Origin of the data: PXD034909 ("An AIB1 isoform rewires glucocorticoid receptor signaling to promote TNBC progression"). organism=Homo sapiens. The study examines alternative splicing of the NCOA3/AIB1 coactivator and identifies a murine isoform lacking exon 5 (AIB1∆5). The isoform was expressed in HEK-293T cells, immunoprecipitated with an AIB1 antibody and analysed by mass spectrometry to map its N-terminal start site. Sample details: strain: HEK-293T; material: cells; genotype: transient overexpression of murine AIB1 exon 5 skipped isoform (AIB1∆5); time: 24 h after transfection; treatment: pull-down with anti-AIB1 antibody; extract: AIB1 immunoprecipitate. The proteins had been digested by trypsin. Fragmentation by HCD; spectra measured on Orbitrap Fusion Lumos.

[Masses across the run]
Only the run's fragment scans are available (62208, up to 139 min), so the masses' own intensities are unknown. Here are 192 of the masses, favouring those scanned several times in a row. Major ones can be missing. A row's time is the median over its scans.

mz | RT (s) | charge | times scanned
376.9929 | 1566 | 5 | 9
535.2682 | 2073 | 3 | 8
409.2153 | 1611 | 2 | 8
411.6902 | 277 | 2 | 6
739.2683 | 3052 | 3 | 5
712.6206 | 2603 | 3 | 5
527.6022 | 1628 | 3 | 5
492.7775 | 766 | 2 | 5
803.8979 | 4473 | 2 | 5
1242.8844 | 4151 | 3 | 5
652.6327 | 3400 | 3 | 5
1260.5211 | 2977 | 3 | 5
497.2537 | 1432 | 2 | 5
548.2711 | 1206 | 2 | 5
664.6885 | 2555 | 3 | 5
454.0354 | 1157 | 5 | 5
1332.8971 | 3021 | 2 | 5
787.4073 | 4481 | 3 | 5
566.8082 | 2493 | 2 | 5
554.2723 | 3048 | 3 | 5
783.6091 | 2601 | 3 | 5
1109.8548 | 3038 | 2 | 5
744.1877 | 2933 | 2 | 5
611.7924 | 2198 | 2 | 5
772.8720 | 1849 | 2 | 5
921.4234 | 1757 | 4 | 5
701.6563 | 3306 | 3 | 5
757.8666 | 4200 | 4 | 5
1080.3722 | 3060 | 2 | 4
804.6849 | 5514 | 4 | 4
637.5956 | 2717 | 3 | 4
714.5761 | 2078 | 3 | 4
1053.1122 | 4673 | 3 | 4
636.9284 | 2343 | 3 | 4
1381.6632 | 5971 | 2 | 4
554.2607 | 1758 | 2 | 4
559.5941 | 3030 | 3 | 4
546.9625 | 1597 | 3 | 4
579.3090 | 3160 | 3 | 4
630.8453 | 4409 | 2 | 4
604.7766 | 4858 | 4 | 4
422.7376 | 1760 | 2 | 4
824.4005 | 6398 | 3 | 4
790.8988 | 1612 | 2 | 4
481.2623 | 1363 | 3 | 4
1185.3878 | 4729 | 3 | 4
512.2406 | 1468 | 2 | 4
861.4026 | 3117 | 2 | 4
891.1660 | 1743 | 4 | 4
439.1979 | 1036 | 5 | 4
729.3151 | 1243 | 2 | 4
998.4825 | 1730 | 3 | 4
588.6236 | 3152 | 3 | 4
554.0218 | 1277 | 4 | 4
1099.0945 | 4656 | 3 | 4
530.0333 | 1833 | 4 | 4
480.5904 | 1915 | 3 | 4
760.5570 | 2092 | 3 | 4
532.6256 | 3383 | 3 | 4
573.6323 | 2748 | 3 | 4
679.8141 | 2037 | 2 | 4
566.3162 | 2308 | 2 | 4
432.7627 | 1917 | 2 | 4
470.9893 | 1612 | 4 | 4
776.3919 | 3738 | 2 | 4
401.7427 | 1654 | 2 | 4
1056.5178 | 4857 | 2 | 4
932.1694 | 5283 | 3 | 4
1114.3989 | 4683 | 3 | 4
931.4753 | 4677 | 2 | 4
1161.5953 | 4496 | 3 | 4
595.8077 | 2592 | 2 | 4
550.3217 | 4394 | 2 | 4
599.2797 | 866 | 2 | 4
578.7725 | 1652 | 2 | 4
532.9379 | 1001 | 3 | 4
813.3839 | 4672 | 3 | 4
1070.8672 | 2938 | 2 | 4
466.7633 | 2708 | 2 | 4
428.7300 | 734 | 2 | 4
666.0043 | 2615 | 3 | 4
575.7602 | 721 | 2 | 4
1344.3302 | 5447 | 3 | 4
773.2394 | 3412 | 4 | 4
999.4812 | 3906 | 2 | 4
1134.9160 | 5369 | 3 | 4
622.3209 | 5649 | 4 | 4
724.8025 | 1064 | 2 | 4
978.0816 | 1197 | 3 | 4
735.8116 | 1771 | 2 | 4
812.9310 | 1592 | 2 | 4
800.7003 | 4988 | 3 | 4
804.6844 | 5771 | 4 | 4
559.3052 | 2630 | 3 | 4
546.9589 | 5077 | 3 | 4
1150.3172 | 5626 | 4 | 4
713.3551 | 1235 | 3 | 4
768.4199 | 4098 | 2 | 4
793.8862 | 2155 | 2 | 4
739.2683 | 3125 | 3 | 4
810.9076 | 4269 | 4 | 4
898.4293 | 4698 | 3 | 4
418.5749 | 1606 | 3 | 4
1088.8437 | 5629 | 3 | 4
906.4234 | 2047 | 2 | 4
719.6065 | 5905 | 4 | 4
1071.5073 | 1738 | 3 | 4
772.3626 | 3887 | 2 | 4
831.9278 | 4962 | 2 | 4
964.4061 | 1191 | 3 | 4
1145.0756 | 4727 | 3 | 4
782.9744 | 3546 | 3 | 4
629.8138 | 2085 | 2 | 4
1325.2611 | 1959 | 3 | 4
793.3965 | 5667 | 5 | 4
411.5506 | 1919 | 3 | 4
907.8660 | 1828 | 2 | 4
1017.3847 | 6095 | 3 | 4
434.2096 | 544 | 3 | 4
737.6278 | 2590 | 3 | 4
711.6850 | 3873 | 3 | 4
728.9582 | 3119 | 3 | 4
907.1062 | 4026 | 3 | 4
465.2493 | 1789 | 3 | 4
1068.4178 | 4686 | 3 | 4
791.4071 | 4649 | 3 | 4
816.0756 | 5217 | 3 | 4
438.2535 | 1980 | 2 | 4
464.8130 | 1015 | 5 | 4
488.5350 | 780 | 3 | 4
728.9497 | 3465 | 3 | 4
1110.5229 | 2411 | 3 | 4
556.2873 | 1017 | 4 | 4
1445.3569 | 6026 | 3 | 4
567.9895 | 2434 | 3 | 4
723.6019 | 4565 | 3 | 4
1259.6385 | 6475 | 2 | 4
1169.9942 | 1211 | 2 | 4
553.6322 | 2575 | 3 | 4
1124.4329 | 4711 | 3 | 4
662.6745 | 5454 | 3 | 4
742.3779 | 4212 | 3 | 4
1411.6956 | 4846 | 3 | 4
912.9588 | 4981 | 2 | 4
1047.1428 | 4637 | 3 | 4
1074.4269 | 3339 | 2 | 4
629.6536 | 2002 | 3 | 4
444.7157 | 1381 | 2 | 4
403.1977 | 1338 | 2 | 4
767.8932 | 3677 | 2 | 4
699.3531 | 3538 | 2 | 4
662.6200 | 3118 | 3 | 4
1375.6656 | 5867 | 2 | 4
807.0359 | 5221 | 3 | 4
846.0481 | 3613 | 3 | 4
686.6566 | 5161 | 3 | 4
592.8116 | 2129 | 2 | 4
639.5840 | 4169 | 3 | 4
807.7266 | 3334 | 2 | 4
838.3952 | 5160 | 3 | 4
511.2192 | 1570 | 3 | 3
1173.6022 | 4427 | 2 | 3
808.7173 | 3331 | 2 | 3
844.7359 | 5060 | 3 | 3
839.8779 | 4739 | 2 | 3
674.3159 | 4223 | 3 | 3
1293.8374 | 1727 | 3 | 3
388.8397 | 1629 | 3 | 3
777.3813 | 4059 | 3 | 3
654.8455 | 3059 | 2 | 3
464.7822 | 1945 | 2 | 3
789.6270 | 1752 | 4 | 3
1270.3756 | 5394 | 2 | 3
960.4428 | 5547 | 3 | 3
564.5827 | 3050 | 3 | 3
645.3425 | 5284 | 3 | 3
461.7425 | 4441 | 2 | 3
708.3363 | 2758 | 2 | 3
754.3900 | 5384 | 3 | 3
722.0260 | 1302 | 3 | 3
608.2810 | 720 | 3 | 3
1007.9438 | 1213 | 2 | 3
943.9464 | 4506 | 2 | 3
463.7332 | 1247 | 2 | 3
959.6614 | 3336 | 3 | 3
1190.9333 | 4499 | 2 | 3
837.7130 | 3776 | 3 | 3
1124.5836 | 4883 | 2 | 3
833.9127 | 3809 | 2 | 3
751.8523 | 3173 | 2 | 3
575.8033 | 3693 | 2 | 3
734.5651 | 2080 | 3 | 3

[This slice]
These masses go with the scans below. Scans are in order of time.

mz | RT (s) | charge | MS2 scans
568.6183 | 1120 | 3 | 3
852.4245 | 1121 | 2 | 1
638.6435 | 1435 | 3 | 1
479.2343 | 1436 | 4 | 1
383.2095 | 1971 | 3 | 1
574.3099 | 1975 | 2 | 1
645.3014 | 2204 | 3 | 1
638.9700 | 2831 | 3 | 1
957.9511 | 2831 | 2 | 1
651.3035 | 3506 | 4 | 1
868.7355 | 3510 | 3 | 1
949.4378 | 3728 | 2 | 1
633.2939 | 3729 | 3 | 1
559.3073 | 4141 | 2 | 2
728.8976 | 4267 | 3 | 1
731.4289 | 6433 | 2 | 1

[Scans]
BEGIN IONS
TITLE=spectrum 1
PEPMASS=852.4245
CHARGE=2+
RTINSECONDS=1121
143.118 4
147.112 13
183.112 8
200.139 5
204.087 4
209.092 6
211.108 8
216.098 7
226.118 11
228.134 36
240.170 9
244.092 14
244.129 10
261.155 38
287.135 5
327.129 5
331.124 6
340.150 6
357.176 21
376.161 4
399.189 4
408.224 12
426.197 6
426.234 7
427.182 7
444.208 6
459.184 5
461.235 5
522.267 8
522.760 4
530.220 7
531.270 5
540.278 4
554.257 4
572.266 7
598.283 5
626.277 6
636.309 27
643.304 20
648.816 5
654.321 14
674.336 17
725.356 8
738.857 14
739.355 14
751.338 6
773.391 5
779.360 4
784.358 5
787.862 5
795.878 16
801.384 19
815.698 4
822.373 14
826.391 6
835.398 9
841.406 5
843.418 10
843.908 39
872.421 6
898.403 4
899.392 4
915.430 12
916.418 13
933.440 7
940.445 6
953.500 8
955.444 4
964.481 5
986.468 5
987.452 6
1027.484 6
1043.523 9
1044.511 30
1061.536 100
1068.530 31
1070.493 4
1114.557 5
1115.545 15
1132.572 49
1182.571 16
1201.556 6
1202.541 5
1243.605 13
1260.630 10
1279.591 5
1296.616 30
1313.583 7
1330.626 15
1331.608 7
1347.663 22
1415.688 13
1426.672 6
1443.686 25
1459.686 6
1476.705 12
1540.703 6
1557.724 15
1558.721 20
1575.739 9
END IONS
Putative IDs:
* LNESQAPK[Methyl]ADNNFNK (confidence 0.90)
Annotation: y1 +K at 147.11, y2 +N at 261.16, y3 +F at 408.22, y4 +N at 522.27, y5 +N at 636.31, y6 +D at 751.34, y7 +A at 822.37, y8 +K[Methyl] at 964.48, y9 +P at 1061.54, y9++ at 531.27, y10 +A at 1132.57, y11 +Q at 1260.63, y12 +S at 1347.66, y12++ at 674.34, y13 +E at 1476.71, y13++ at 738.86, y14++ +N at 795.88, b2 +LN at 228.13, b3 +E at 357.18, b4 +S at 444.21, b5 +Q at 572.27, b6 +A at 643.30, b9 +PK[Methyl]A at 953.50, b10 +D at 1068.53, b11 +N at 1182.57, b12 +N at 1296.62, b12++ at 648.82, b13 +F at 1443.69, b14 +N at 1557.72, b14++ at 779.36, y2-NH3 at 244.13, y9-H2O at 1043.52, y9-NH3 at 1044.51, y9-NH3++ at 522.76, y10-H2O at 1114.56, y10-NH3 at 1115.55, y11-NH3 at 1243.61, y12-NH3 at 1330.63, y13-NH3 at 1459.69, b2-NH3 at 211.11, b3-NH3 at 340.15, b4-H2O at 426.20, b4-NH3 at 427.18, b5-H2O at 554.26, b6-NH3 at 626.28, b12-NH3 at 1279.59, b14-NH3 at 1540.70, a2 at 200.14, a13 at 1415.69, precursor-H2O++ at 843.42, precursor-NH3++ at 843.91, internal SQ at 216.10, internal PK[Methyl] at 240.17, internal NE at 244.09, internal SQA at 287.14, internal NES at 331.12, internal NNF at 376.16, internal PK[Methyl]AD at 426.23, internal NESQ at 459.18, internal PK[Methyl]ADN at 540.28, internal PK[Methyl]ADNN at 654.32, y13++ 13C at 739.36, b14 13C at 1558.72

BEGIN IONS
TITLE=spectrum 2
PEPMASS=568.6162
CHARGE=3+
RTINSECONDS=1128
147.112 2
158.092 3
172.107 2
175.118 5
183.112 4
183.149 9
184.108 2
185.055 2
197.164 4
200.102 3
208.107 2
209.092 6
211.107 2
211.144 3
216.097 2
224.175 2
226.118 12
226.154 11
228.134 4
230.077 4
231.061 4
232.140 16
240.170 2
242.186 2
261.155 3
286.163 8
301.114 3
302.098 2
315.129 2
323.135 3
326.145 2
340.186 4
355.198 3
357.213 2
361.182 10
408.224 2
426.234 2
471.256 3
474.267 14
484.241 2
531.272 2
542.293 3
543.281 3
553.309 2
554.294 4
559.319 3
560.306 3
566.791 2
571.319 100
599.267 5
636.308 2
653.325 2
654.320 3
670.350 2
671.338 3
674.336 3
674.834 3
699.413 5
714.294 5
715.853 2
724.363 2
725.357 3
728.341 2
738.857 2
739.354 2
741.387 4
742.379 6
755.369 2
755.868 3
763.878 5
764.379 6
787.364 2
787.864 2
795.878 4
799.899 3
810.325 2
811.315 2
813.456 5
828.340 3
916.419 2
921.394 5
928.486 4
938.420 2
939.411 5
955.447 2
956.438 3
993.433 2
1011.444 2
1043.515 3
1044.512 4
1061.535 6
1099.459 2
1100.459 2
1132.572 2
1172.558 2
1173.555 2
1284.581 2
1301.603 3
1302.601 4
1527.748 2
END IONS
Putative IDs:
* LNESQAPK[Methyl]ADNNFNK (confidence 0.25)
* LNESQAPKAD[Methyl]NNFNK (confidence 0.15)
Annotation (best match): y1 +K at 147.11, y2 +N at 261.16, y3 +F at 408.22, y5 +NN at 636.31, y9 at 1061.54, y9++ at 531.27, y10 +A at 1132.57, y10++ at 566.79, y12++ +SQ at 674.34, y13++ +E at 738.86, y14++ +N at 795.88, b2 +LN at 228.13, y9-H2O at 1043.52, y9-NH3 at 1044.51, y14-NH3++ at 787.36, b2-NH3 at 211.11, y12++ 13C at 674.83, y13++ 13C at 739.35, y14-NH3++ 13C at 787.86

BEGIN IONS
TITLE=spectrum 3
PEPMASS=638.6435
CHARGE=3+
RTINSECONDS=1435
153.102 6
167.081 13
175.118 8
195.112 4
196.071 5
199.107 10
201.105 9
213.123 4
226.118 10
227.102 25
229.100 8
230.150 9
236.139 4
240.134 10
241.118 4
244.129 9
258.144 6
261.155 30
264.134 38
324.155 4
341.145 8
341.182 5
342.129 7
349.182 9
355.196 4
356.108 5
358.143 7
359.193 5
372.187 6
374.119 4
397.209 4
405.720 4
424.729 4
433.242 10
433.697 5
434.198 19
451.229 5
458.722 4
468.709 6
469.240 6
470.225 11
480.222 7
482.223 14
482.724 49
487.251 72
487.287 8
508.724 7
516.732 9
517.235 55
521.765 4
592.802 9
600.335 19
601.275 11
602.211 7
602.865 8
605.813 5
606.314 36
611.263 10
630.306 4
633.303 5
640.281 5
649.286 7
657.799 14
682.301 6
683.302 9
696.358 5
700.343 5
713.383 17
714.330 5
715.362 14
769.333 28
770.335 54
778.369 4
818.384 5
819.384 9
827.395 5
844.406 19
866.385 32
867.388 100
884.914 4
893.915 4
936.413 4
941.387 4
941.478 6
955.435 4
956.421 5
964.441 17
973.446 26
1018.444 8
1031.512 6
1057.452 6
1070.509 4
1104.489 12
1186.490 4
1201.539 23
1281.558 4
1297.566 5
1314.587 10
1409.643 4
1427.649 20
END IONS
Putative IDs:
* KETKPEPMEEDLPENK (confidence 0.99)
Annotation: y2 +NK at 261.16, y4 +PE at 487.25, y4++ at 244.13, y5 +L at 600.34, y6 +D at 715.36, y7 +E at 844.41, y8 +E at 973.45, y9 +M at 1104.49, y10 +P at 1201.54, y10++ at 601.28, y13++ +KPE at 778.37, b2 +KE at 258.14, b3 +T at 359.19, b4 +K at 487.29, b6 +PE at 713.38, b7++ +P at 405.72, b8 +M at 941.48, b9 +E at 1070.51, b11 +ED at 1314.59, b11++ at 657.80, b14++ +LPE at 827.40, y3-H2O at 372.19, y4-H2O at 469.24, y4-NH3 at 470.23, y6-H2O++ at 349.18, y8-H2O at 955.44, y8-NH3 at 956.42, b2-H2O at 240.13, b2-NH3 at 241.12, b3-H2O at 341.18, b6-NH3 at 696.36, b7-NH3++ at 397.21, b11-NH3 at 1297.57, b11-NH3++ at 649.29, b14-H2O++ at 818.38, a2 at 230.15, internal PEP at 324.16, internal PEN at 341.15, internal KPE at 355.20, internal EED-H2O at 356.11, internal EPM at 358.14, internal EED at 374.12, internal PMEED at 602.21

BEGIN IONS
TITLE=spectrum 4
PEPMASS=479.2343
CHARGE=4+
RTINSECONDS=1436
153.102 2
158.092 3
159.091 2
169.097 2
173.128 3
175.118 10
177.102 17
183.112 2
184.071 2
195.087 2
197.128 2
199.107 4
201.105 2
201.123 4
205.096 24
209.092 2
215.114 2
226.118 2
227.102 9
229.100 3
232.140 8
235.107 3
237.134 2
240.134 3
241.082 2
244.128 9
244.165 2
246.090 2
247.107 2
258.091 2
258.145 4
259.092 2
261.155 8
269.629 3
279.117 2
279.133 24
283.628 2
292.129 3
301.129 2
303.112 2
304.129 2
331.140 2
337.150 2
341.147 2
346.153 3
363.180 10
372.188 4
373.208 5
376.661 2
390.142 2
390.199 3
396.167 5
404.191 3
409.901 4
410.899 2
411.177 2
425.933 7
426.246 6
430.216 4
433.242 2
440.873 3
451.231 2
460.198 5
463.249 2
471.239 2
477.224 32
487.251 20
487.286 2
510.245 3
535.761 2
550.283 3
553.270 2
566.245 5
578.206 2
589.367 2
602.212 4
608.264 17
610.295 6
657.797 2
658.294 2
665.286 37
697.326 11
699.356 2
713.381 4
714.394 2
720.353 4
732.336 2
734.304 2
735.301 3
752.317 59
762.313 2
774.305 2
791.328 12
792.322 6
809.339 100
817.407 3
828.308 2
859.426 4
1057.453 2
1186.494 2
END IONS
The same neutral mass as scan 3, at another charge and at about the same time. The peaks in common include that scan's b2, b4, b6, b11++, y2, y4 and y4++.
Putative IDs:
* KETKPEPMEEDLPENK (confidence 0.90)
Annotation: y2 +NK at 261.16, y3 +E at 390.20, y4 +P at 487.25, y4++ at 244.13, b2 +KE at 258.15, b4 +TK at 487.29, b6 +PE at 713.38, b8++ +PM at 471.24, b9++ +E at 535.76, b11++ +ED at 657.80, y3-H2O at 372.19, b2-H2O at 240.13, b11++ 13C at 658.29
Likely also present: FGSGMNMGR, charge 2, m/z 478.71; its peaks: y1 at 175.12, b2 at 205.10, y2 at 232.14, b3 at 292.13, y3 at 363.18, y4 at 477.22, y5 at 608.26, y6 at 665.29, y7 at 752.32, y8 at 809.34

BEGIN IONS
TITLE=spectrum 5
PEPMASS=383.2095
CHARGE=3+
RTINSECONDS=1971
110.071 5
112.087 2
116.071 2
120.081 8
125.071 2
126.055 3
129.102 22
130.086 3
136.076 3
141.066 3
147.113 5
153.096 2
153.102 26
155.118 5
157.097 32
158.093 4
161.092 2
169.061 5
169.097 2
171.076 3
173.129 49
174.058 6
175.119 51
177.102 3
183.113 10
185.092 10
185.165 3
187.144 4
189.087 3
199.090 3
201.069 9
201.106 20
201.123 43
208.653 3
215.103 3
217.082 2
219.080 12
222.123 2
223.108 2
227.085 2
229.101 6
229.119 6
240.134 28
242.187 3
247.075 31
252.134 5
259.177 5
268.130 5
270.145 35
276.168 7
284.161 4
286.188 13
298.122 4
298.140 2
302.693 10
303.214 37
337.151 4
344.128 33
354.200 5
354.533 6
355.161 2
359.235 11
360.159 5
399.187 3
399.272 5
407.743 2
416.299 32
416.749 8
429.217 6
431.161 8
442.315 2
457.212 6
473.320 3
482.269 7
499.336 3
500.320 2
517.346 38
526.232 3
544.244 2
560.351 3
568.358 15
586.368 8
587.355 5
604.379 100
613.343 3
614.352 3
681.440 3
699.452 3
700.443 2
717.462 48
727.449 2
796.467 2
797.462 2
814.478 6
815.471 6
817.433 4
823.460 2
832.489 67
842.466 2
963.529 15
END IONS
Putative IDs:
* SPMDLSTIKR (confidence 0.99)
Annotation: y1 +R at 175.12, y2 +K at 303.21, y3 +I at 416.30, y3++ at 208.65, y4 +T at 517.35, y4++ at 259.18, y5 +S at 604.38, y5++ at 302.69, y6 +L at 717.46, y6++ at 359.24, y7 +D at 832.49, y7++ at 416.75, y8 +M at 963.53, y8++ at 482.27, y9+++ +P at 354.20, b2 +SP at 185.09, b4 +MD at 431.16, b5 +L at 544.24, y1-NH3 at 158.09, y2-NH3 at 286.19, y3-NH3 at 399.27, y4-H2O at 499.34, y4-NH3 at 500.32, y5-H2O at 586.37, y5-NH3 at 587.36, y6-H2O at 699.45, y6-NH3 at 700.44, y7-H2O at 814.48, y7-NH3 at 815.47, y7-H2O++ at 407.74, b3-H2O at 298.12, b5-H2O at 526.23, a2 at 157.10, internal ST-CO at 161.09, internal ST-H2O at 171.08, internal LS-CO at 173.13, internal LS-H2O at 183.11, internal ST at 189.09, internal PM-CO at 201.11, internal LS at 201.12, internal MD-CO at 219.08, internal PM at 229.10, internal DL at 229.12, internal IK at 242.19, internal MD at 247.08, internal PMD at 344.13, internal MDL at 360.16, internal PMDL at 457.21, imm(R-NH3) at 112.09, y9+++ 13C at 354.53

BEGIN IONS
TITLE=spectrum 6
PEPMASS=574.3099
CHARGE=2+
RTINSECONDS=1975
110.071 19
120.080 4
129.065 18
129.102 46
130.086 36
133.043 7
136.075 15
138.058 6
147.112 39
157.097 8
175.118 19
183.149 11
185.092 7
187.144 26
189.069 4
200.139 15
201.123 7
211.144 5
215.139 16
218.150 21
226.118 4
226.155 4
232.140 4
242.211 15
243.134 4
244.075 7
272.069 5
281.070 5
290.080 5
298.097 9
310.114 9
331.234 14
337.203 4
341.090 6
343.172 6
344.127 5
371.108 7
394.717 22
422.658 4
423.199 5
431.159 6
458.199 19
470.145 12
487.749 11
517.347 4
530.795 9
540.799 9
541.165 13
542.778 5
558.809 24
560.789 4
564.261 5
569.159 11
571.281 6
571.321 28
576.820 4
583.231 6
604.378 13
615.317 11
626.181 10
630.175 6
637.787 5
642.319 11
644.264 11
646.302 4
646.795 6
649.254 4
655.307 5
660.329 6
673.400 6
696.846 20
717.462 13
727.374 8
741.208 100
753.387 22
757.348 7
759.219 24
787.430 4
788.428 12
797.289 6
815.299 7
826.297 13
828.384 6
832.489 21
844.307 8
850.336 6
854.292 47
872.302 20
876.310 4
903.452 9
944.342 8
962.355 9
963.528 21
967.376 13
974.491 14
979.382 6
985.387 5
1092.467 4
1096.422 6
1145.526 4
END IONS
The same neutral mass as scan 5, at another charge and at about the same time. Shared peaks include that scan's b2, b4, y1, y4, y5, y6, y7 and y8.
Putative IDs:
* SPMDLSTIKR (confidence 0.90)
Annotation: y1 +R at 175.12, y4 +TIK at 517.35, y5 +S at 604.38, y6 +L at 717.46, y7 +D at 832.49, y8 +M at 963.53, y9++ +P at 530.80, b2 +SP at 185.09, b4 +MD at 431.16, a2 at 157.10

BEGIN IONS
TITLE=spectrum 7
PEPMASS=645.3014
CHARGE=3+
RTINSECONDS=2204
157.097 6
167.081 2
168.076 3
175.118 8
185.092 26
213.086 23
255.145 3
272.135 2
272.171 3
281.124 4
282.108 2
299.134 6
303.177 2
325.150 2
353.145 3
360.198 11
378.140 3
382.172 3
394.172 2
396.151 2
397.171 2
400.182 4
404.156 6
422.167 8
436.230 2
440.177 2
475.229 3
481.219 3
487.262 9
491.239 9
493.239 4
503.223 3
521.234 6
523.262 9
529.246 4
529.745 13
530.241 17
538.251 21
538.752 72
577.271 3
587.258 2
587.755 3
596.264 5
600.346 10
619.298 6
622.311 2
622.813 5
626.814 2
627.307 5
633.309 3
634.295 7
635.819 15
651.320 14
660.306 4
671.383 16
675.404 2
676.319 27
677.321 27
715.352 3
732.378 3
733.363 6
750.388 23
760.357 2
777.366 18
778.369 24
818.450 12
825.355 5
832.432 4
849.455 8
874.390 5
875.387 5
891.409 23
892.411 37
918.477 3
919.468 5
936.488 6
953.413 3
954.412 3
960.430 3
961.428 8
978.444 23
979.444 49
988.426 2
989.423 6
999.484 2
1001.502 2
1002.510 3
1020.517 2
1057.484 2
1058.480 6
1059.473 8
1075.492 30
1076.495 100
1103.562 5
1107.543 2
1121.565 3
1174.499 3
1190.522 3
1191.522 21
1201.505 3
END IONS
Putative IDs:
* QRYETM[Oxidation]QC[Carbamidomethyl]FALSQPR with an M+3 precursor (confidence 0.85)
Annotation: y1 +R at 175.12, y2 +P at 272.17, y4 +SQ at 487.26, y5 +L at 600.35, y6 +A at 671.38, y7 +F at 818.45, b4 at 577.27, b6 +TM[Oxidation] at 825.36, b7 +Q at 953.41, y2-NH3 at 255.15, b5-H2O at 660.31, b7 13C at 954.41

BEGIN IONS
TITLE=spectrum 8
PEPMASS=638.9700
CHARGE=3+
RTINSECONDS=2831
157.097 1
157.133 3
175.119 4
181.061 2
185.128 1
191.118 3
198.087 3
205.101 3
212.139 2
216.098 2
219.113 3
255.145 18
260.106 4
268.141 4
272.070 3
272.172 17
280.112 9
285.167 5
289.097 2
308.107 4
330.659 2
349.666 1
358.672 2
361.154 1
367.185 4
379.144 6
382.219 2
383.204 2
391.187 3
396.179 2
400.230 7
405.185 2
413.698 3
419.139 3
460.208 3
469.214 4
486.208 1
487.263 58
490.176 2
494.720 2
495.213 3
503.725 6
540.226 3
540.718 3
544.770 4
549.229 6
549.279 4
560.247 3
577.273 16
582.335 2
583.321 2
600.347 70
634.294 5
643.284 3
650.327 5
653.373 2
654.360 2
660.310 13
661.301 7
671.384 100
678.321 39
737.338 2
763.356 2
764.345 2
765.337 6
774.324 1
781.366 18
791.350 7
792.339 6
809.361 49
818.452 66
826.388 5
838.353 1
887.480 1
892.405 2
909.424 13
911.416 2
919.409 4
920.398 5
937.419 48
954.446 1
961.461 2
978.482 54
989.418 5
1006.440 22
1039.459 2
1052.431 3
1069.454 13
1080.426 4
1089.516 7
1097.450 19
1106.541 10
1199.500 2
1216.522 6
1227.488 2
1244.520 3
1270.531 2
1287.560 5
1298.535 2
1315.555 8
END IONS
Putative IDs:
* QRYETMQC[Carbamidomethyl]FALSQPR (confidence 0.99)
Annotation: y1 +R at 175.12, y2 +P at 272.17, y3 +Q at 400.23, y4 +S at 487.26, y5 +L at 600.35, y6 +A at 671.38, y7 +F at 818.45, y8 +C[Carbamidomethyl] at 978.48, y9 +Q at 1106.54, b2 +QR at 285.17, b4 +YE at 577.27, b5 +T at 678.32, b6 +M at 809.36, b6++ at 405.19, b7 +Q at 937.42, b7++ at 469.21, b8 +C[Carbamidomethyl] at 1097.45, b8++ at 549.23, b9 +F at 1244.52, b10 +A at 1315.56, y2-NH3 at 255.15, y3-H2O at 382.22, y3-NH3 at 383.20, y5-H2O at 582.34, y5-NH3 at 583.32, y6-H2O at 653.37, y6-NH3 at 654.36, y8-NH3 at 961.46, y9-NH3 at 1089.52, y9-H2O++ at 544.77, b2-NH3 at 268.14, b4-NH3 at 560.25, b5-H2O at 660.31, b5-H2O++ at 330.66, b6-H2O at 791.35, b6-NH3 at 792.34, b6-H2O++ at 396.18, b7-H2O at 919.41, b7-NH3 at 920.40, b7-H2O++ at 460.21, b8-NH3 at 1080.43, b8-H2O++ at 540.23, b8-NH3++ at 540.72, b9-NH3 at 1227.49, b10-NH3 at 1298.54, a4 at 549.28, a5 at 650.33, a6 at 781.37, a7 at 909.42, a8 at 1069.45, a9 at 1216.52, a10 at 1287.56, internal AL-CO at 157.13, internal AL at 185.13, internal FA-CO at 191.12, internal SQ-H2O at 198.09, internal SQ at 216.10, internal FA at 219.11, internal MQ at 260.11, internal C[Carbamidomethyl]F-CO at 280.11, internal QC[Carbamidomethyl] at 289.10, internal C[Carbamidomethyl]F at 308.11, internal TMQ at 361.15, internal C[Carbamidomethyl]FA at 379.14

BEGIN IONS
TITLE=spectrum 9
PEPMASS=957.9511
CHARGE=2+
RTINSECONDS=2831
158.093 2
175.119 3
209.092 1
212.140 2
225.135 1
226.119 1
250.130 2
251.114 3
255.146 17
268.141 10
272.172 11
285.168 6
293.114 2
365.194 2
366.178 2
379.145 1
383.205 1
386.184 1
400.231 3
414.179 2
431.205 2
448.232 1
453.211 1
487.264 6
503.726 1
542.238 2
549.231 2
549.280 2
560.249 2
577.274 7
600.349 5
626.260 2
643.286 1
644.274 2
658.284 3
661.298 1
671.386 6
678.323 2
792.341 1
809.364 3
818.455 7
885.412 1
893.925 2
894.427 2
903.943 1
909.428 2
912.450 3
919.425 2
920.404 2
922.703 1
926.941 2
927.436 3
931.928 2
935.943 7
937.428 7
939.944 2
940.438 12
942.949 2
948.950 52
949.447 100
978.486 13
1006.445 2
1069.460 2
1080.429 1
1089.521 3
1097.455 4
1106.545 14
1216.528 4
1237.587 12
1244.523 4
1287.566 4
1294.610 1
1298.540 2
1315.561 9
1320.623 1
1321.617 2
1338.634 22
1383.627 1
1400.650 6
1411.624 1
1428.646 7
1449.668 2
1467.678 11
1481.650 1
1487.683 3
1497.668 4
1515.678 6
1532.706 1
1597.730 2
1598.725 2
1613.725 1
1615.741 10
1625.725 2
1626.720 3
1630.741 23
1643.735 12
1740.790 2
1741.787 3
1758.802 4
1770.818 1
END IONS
The same neutral mass as scan 8, in a different charge state and at about the same time. The peaks in common include that scan's y2, y3, y4, y5, y6, y7, y8 and y9.
Putative IDs:
* QRYETMQC[Carbamidomethyl]FALSQPR (confidence 0.99)
Annotation: y1 +R at 175.12, y2 +P at 272.17, y3 +Q at 400.23, y4 +S at 487.26, y5 +L at 600.35, y6 +A at 671.39, y7 +F at 818.46, y8 +C[Carbamidomethyl] at 978.49, y9 +Q at 1106.55, y10 +M at 1237.59, y11 +T at 1338.63, y12 +E at 1467.68, y13 +Y at 1630.74, y14++ +R at 893.93, b2 +QR at 285.17, b3 +Y at 448.23, b4 +E at 577.27, b5 +T at 678.32, b6 +M at 809.36, b7 +Q at 937.43, b8 +C[Carbamidomethyl] at 1097.46, b8++ at 549.23, b9 +F at 1244.52, b10 +A at 1315.56, b10++ at 658.28, b11 +L at 1428.65, b12 +S at 1515.68, b13 +Q at 1643.74, b14 +P at 1740.79, y1-NH3 at 158.09, y2-NH3 at 255.15, y3-NH3 at 383.21, y9-NH3 at 1089.52, y11-H2O at 1320.62, y11-NH3 at 1321.62, y12-H2O at 1449.67, y13-NH3 at 1613.73, y14-NH3++ at 885.41, b2-NH3 at 268.14, b3-NH3 at 431.21, b4-NH3 at 560.25, b5-NH3 at 661.30, b6-NH3 at 792.34, b7-NH3 at 920.40, b8-NH3 at 1080.43, b10-NH3 at 1298.54, b11-NH3 at 1411.62, b12-H2O at 1497.67, b13-H2O at 1625.73, b13-NH3 at 1626.72, a4 at 549.28, a7 at 909.43, a8 at 1069.46, a9 at 1216.53, a10 at 1287.57, a11 at 1400.65, a12 at 1487.68, a13 at 1615.74, precursor-H2O++ at 948.95, precursor-NH3++ at 949.45, internal QP at 226.12, internal YE at 293.11, internal C[Carbamidomethyl]FA at 379.15, y14++ 13C at 894.43, b14 13C at 1741.79

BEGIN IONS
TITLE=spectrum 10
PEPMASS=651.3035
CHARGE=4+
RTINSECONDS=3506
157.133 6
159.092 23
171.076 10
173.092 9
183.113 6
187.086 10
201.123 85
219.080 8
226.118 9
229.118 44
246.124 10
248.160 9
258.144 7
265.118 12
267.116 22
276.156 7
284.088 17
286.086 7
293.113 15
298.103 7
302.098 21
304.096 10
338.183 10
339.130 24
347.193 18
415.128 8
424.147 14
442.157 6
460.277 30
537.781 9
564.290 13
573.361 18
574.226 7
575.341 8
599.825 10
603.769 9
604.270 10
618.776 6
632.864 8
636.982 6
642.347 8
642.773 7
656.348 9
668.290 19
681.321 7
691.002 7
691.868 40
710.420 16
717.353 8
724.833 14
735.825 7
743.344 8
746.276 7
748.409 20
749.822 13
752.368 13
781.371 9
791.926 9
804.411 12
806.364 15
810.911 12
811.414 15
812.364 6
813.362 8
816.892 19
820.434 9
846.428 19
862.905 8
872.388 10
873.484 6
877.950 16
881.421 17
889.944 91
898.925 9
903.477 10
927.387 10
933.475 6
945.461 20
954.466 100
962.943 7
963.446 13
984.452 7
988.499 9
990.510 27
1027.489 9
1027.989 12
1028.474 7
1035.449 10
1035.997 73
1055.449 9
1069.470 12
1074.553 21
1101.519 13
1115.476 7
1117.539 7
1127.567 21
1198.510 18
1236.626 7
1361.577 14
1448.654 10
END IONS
Putative IDs:
* VEGDMYESANNRAEYYHLLAEK (confidence 0.99)
Annotation: y2 +EK at 276.16, y3 +A at 347.19, y4 +L at 460.28, y5 +L at 573.36, y6 +H at 710.42, y7 +Y at 873.48, y10 +AEY at 1236.63, y13++ +NNR at 810.91, y14++ +A at 846.43, y15++ +S at 889.94, y16++ +E at 954.47, y17++ +Y at 1036.00, y17+++ at 691.00, y18++ +M at 1101.52, b2 +VE at 229.12, y16-H2O++ at 945.46, y17-NH3++ at 1027.49, a2 at 201.12, a3 at 258.14, internal EGD-H2O at 284.09, internal EGD at 302.10, internal GDM at 304.10, y13++ 13C at 811.41, y17-NH3++ 13C at 1027.99

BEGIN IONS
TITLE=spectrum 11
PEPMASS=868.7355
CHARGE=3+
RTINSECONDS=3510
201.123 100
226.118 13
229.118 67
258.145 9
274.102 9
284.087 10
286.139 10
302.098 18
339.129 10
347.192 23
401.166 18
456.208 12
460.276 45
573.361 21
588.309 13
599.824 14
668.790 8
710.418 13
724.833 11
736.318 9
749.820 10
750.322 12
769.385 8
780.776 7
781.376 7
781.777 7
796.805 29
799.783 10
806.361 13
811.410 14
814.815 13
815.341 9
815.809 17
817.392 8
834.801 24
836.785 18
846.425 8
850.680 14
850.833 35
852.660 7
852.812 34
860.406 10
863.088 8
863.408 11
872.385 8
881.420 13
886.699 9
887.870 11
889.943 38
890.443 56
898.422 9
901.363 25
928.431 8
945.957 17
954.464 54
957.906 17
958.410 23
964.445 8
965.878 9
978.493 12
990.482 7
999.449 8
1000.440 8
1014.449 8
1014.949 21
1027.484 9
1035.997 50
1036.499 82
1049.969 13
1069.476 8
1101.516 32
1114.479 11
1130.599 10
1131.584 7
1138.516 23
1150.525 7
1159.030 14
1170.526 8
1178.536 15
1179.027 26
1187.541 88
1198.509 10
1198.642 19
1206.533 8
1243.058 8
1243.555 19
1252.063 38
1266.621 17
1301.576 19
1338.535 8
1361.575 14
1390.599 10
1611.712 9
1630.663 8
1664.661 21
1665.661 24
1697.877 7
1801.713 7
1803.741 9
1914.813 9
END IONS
Putative IDs:
* VEGDMYESANNRAEYYHLLAEK with an M+2 precursor (confidence 0.99)
Annotation: y3 +AEK at 347.19, y4 +L at 460.28, y5 +L at 573.36, y6 +H at 710.42, y14++ at 846.43, y15++ +S at 889.94, y16++ +E at 954.46, y17++ +Y at 1036.00, y18++ +M at 1101.52, y19++ +D at 1159.03, y20++ +G at 1187.54, y21++ +E at 1252.06, b2 +VE at 229.12, b3 +G at 286.14, b4 +D at 401.17, y16-NH3++ at 945.96, y17-NH3++ at 1027.48, y19-NH3++ at 1150.53, y20-H2O++ at 1178.54, y20-NH3++ at 1179.03, y21-H2O++ at 1243.06, y21-NH3++ at 1243.56, a2 at 201.12, a3 at 258.15, internal EGD-H2O at 284.09, internal EGD at 302.10, y15++ 13C at 890.44, y17++ 13C at 1036.50

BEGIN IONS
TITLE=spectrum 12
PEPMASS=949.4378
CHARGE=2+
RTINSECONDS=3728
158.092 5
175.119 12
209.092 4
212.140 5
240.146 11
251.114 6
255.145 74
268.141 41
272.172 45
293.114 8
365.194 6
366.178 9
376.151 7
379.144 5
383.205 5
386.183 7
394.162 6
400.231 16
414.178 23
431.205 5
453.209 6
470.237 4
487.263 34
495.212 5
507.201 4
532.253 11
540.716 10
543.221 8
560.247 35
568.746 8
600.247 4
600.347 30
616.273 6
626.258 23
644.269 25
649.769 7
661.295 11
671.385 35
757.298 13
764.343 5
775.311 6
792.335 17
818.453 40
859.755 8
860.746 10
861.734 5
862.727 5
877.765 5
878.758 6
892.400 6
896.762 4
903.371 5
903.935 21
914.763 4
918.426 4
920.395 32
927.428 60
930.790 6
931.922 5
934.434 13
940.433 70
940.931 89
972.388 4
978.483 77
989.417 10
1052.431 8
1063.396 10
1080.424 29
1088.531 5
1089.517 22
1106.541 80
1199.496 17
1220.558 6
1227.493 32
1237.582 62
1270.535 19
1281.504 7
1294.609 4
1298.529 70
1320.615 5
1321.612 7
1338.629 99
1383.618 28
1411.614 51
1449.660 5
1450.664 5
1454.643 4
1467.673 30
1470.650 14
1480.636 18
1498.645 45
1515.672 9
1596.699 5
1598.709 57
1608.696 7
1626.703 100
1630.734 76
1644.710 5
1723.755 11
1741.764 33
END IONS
Relative to scan 9, this peptide measures about 17.03 Da lighter. Recurring here: scan 9's y6, y7, y8, y9, y10, y11, y12 and y13. Moved by the same mass: scan 9's b2 to 268.14, b3 to 431.21, b4 to 560.25, b5 to 661.30, b6 to 792.34.
Putative IDs:
* [Gln->pyro-Glu]-QRYETMQC[Carbamidomethyl]FALSQPR (confidence 0.99)
Annotation: y1 +R at 175.12, y2 +P at 272.17, y3 +Q at 400.23, y4 +S at 487.26, y5 +L at 600.35, y6 +A at 671.39, y7 +F at 818.45, y8 +C[Carbamidomethyl] at 978.48, y9 +Q at 1106.54, y10 +M at 1237.58, y11 +T at 1338.63, y12 +E at 1467.67, y13 +Y at 1630.73, b2 +[Gln->pyro-Glu]-QR at 268.14, b3 +Y at 431.21, b4 +E at 560.25, b5 +T at 661.30, b6 +M at 792.34, b7 +Q at 920.40, b8 +C[Carbamidomethyl] at 1080.42, b8++ at 540.72, b9 +F at 1227.49, b10 +A at 1298.53, b10++ at 649.77, b11 +L at 1411.61, b12 +S at 1498.65, b13 +Q at 1626.70, b14 +P at 1723.76, y1-NH3 at 158.09, y2-NH3 at 255.15, y3-NH3 at 383.21, y4-NH3 at 470.24, y9-H2O at 1088.53, y9-NH3 at 1089.52, y10-NH3 at 1220.56, y11-H2O at 1320.62, y11-NH3 at 1321.61, y12-H2O at 1449.66, b2-NH3 at 251.11, b3-NH3 at 414.18, b4-NH3 at 543.22, b5-NH3 at 644.27, b6-NH3 at 775.31, b7-NH3 at 903.37, b8-NH3 at 1063.40, b10-NH3 at 1281.50, b12-H2O at 1480.64, b13-H2O at 1608.70, a2 at 240.15, a4 at 532.25, a6 at 764.34, a7 at 892.40, a8 at 1052.43, a9 at 1199.50, a10 at 1270.54, a11 at 1383.62, a12 at 1470.65, a13 at 1598.71, precursor-H2O++ at 940.43, precursor-NH3++ at 940.93, internal YE at 293.11, internal YET-H2O at 376.15, internal C[Carbamidomethyl]FA at 379.14, internal YET at 394.16, internal QC[Carbamidomethyl]FA at 507.20, y12-H2O 13C at 1450.66

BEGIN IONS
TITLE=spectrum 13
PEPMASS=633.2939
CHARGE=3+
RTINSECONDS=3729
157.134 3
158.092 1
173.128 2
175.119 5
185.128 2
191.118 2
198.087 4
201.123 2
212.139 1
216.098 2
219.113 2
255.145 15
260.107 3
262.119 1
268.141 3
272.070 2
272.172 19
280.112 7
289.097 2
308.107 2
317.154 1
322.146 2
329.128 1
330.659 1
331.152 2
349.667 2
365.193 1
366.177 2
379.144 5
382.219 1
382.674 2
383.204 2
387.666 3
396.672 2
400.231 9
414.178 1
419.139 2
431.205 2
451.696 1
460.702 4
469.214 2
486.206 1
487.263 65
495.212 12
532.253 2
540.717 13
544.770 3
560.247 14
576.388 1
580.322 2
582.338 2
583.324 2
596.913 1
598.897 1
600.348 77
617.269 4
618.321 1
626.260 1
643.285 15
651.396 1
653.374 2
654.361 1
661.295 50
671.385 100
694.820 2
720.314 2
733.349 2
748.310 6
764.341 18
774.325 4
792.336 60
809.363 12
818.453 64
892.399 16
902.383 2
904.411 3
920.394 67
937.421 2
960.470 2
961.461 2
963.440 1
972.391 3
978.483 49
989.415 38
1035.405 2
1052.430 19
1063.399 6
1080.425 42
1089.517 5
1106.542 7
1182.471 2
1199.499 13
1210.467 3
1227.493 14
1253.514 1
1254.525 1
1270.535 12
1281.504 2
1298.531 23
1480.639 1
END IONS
Same neutral mass as scan 12, at another charge and at about the same time. Shared peaks include scan 12's y2, y3, y4, y5, y6, y7, y8 and y9.
Putative IDs:
* [Gln->pyro-Glu]-QRYETMQC[Carbamidomethyl]FALSQPR (confidence 0.99)
Annotation: y1 +R at 175.12, y2 +P at 272.17, y3 +Q at 400.23, y4 +S at 487.26, y5 +L at 600.35, y6 +A at 671.39, y7 +F at 818.45, y8 +C[Carbamidomethyl] at 978.48, y9 +Q at 1106.54, b2 +[Gln->pyro-Glu]-QR at 268.14, b3 +Y at 431.21, b4 +E at 560.25, b5 +T at 661.30, b5++ at 331.15, b6 +M at 792.34, b6++ at 396.67, b7 +Q at 920.39, b7++ at 460.70, b8 +C[Carbamidomethyl] at 1080.43, b8++ at 540.72, b9 +F at 1227.49, b10 +A at 1298.53, y1-NH3 at 158.09, y2-NH3 at 255.15, y3-H2O at 382.22, y3-NH3 at 383.20, y5-H2O at 582.34, y5-NH3 at 583.32, y6-H2O at 653.37, y6-NH3 at 654.36, y8-H2O at 960.47, y8-NH3 at 961.46, y9-NH3 at 1089.52, y9-H2O++ at 544.77, b3-NH3 at 414.18, b5-H2O at 643.29, b5-H2O++ at 322.15, b6-H2O at 774.33, b6-H2O++ at 387.67, b7-H2O at 902.38, b7-H2O++ at 451.70, b8-NH3 at 1063.40, b9-NH3 at 1210.47, b10-NH3 at 1281.50, b12-H2O at 1480.64, a4 at 532.25, a6 at 764.34, a7 at 892.40, a8 at 1052.43, a9 at 1199.50, a10 at 1270.54, internal AL-CO at 157.13, internal LS-CO at 173.13, internal AL at 185.13, internal FA-CO at 191.12, internal SQ-H2O at 198.09, internal LS at 201.12, internal SQ at 216.10, internal FA at 219.11, internal MQ at 260.11, internal C[Carbamidomethyl]F-CO at 280.11, internal QC[Carbamidomethyl] at 289.10, internal C[Carbamidomethyl]F at 308.11, internal C[Carbamidomethyl]FA at 379.14

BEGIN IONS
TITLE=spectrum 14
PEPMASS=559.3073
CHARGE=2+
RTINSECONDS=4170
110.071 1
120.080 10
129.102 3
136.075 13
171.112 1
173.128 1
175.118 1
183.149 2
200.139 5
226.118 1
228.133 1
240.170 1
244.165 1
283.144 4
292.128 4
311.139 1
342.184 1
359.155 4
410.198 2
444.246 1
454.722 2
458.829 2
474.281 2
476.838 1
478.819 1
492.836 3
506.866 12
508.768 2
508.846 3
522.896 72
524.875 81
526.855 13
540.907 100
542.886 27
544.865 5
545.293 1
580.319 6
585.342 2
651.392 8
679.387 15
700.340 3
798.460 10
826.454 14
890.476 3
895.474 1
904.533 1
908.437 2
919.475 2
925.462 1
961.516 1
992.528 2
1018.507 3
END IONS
Putative IDs:
* NISAFPMLPK (confidence 0.90)
Annotation: y2 +PK at 244.17, y5 +PML at 585.34, y8 +SAF at 890.48, b2 +NI at 228.13, y1-H2O at 129.10, a2 at 200.14, imm(F) at 120.08

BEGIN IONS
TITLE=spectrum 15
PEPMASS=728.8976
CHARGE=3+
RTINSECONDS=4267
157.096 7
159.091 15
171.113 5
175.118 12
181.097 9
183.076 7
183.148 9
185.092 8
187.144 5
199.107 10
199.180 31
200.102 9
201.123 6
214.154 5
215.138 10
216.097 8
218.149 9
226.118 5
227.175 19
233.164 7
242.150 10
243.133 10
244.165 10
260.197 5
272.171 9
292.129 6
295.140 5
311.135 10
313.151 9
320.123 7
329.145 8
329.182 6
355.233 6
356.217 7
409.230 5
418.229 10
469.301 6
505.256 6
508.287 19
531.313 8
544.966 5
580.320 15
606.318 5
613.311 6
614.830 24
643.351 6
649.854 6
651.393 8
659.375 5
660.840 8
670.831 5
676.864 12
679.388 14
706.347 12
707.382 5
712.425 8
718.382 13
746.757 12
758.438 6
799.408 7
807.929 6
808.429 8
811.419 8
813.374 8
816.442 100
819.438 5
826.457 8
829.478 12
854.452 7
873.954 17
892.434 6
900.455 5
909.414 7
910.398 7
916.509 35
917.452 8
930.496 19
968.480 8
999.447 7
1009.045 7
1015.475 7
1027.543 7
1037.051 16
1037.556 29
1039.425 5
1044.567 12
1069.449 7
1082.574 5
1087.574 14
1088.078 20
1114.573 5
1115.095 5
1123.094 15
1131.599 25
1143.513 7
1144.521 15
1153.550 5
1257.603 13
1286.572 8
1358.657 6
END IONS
Putative IDs: none found
Several fragments fit a peptide of similar m/z: DDPSQSANLLAEAK, charge 2, m/z 729.86; its peaks: y2 at 218.15, y4 at 418.23, y5 at 531.31, y7 at 758.44, y8 at 829.48, y9 at 916.51, y10 at 1044.57, y11 at 1131.60

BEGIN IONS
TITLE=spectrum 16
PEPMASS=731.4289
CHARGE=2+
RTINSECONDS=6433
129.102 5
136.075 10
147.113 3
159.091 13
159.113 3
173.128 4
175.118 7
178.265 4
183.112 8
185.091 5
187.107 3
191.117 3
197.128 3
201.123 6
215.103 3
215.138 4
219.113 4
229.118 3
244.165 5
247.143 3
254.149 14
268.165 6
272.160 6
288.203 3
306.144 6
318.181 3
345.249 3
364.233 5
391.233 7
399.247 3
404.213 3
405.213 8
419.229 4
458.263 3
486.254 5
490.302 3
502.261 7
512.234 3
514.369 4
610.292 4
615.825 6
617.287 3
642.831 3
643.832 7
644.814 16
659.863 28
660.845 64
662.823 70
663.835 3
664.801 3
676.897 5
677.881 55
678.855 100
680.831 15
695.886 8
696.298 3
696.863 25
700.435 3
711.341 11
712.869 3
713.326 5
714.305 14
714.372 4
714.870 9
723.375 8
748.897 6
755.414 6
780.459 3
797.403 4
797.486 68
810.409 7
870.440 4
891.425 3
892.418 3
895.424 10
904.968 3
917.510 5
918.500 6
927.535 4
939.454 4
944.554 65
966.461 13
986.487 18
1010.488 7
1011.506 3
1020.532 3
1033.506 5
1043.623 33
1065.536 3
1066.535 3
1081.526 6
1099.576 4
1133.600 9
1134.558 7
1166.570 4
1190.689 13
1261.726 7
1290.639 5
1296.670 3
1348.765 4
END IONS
Putative IDs:
* LSAFVFPGELLLR (confidence 0.99)
Annotation: y1 +R at 175.12, y2 +L at 288.20, y4 +LL at 514.37, y6 +GE at 700.44, y7 +P at 797.49, y7++ at 399.25, y8 +F at 944.55, y9 +V at 1043.62, y10 +F at 1190.69, y11 +A at 1261.73, y12 +S at 1348.77, b2 +LS at 201.12, b3 +A at 272.16, b4 +F at 419.23, y7-NH3 at 780.46, y8-NH3 at 927.54, b2-H2O at 183.11, b3-H2O at 254.15, a2 at 173.13, a3 at 244.17, a4 at 391.23, internal SAF at 306.14, internal AFV at 318.18, internal SAFV at 405.21

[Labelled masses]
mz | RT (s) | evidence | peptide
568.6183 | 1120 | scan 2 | LNESQAPK[Methyl]ADNNFNK (only a guess)
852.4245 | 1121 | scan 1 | LNESQAPK[Methyl]ADNNFNK
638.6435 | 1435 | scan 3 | KETKPEPMEEDLPENK
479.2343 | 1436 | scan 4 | KETKPEPMEEDLPENK
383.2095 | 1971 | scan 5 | SPMDLSTIKR
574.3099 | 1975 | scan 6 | SPMDLSTIKR
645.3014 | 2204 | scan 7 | QRYETM[Oxidation]QC[Carbamidomethyl]FALSQPR with an M+3 precursor
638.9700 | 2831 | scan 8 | QRYETMQC[Carbamidomethyl]FALSQPR
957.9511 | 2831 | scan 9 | QRYETMQC[Carbamidomethyl]FALSQPR
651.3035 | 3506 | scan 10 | VEGDMYESANNRAEYYHLLAEK
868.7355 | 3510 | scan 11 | VEGDMYESANNRAEYYHLLAEK with an M+2 precursor
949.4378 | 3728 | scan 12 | [Gln->pyro-Glu]-QRYETMQC[Carbamidomethyl]FALSQPR
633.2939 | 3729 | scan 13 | [Gln->pyro-Glu]-QRYETMQC[Carbamidomethyl]FALSQPR
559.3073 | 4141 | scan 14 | NISAFPMLPK
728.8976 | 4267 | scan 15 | unlabelled
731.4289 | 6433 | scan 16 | LSAFVFPGELLLR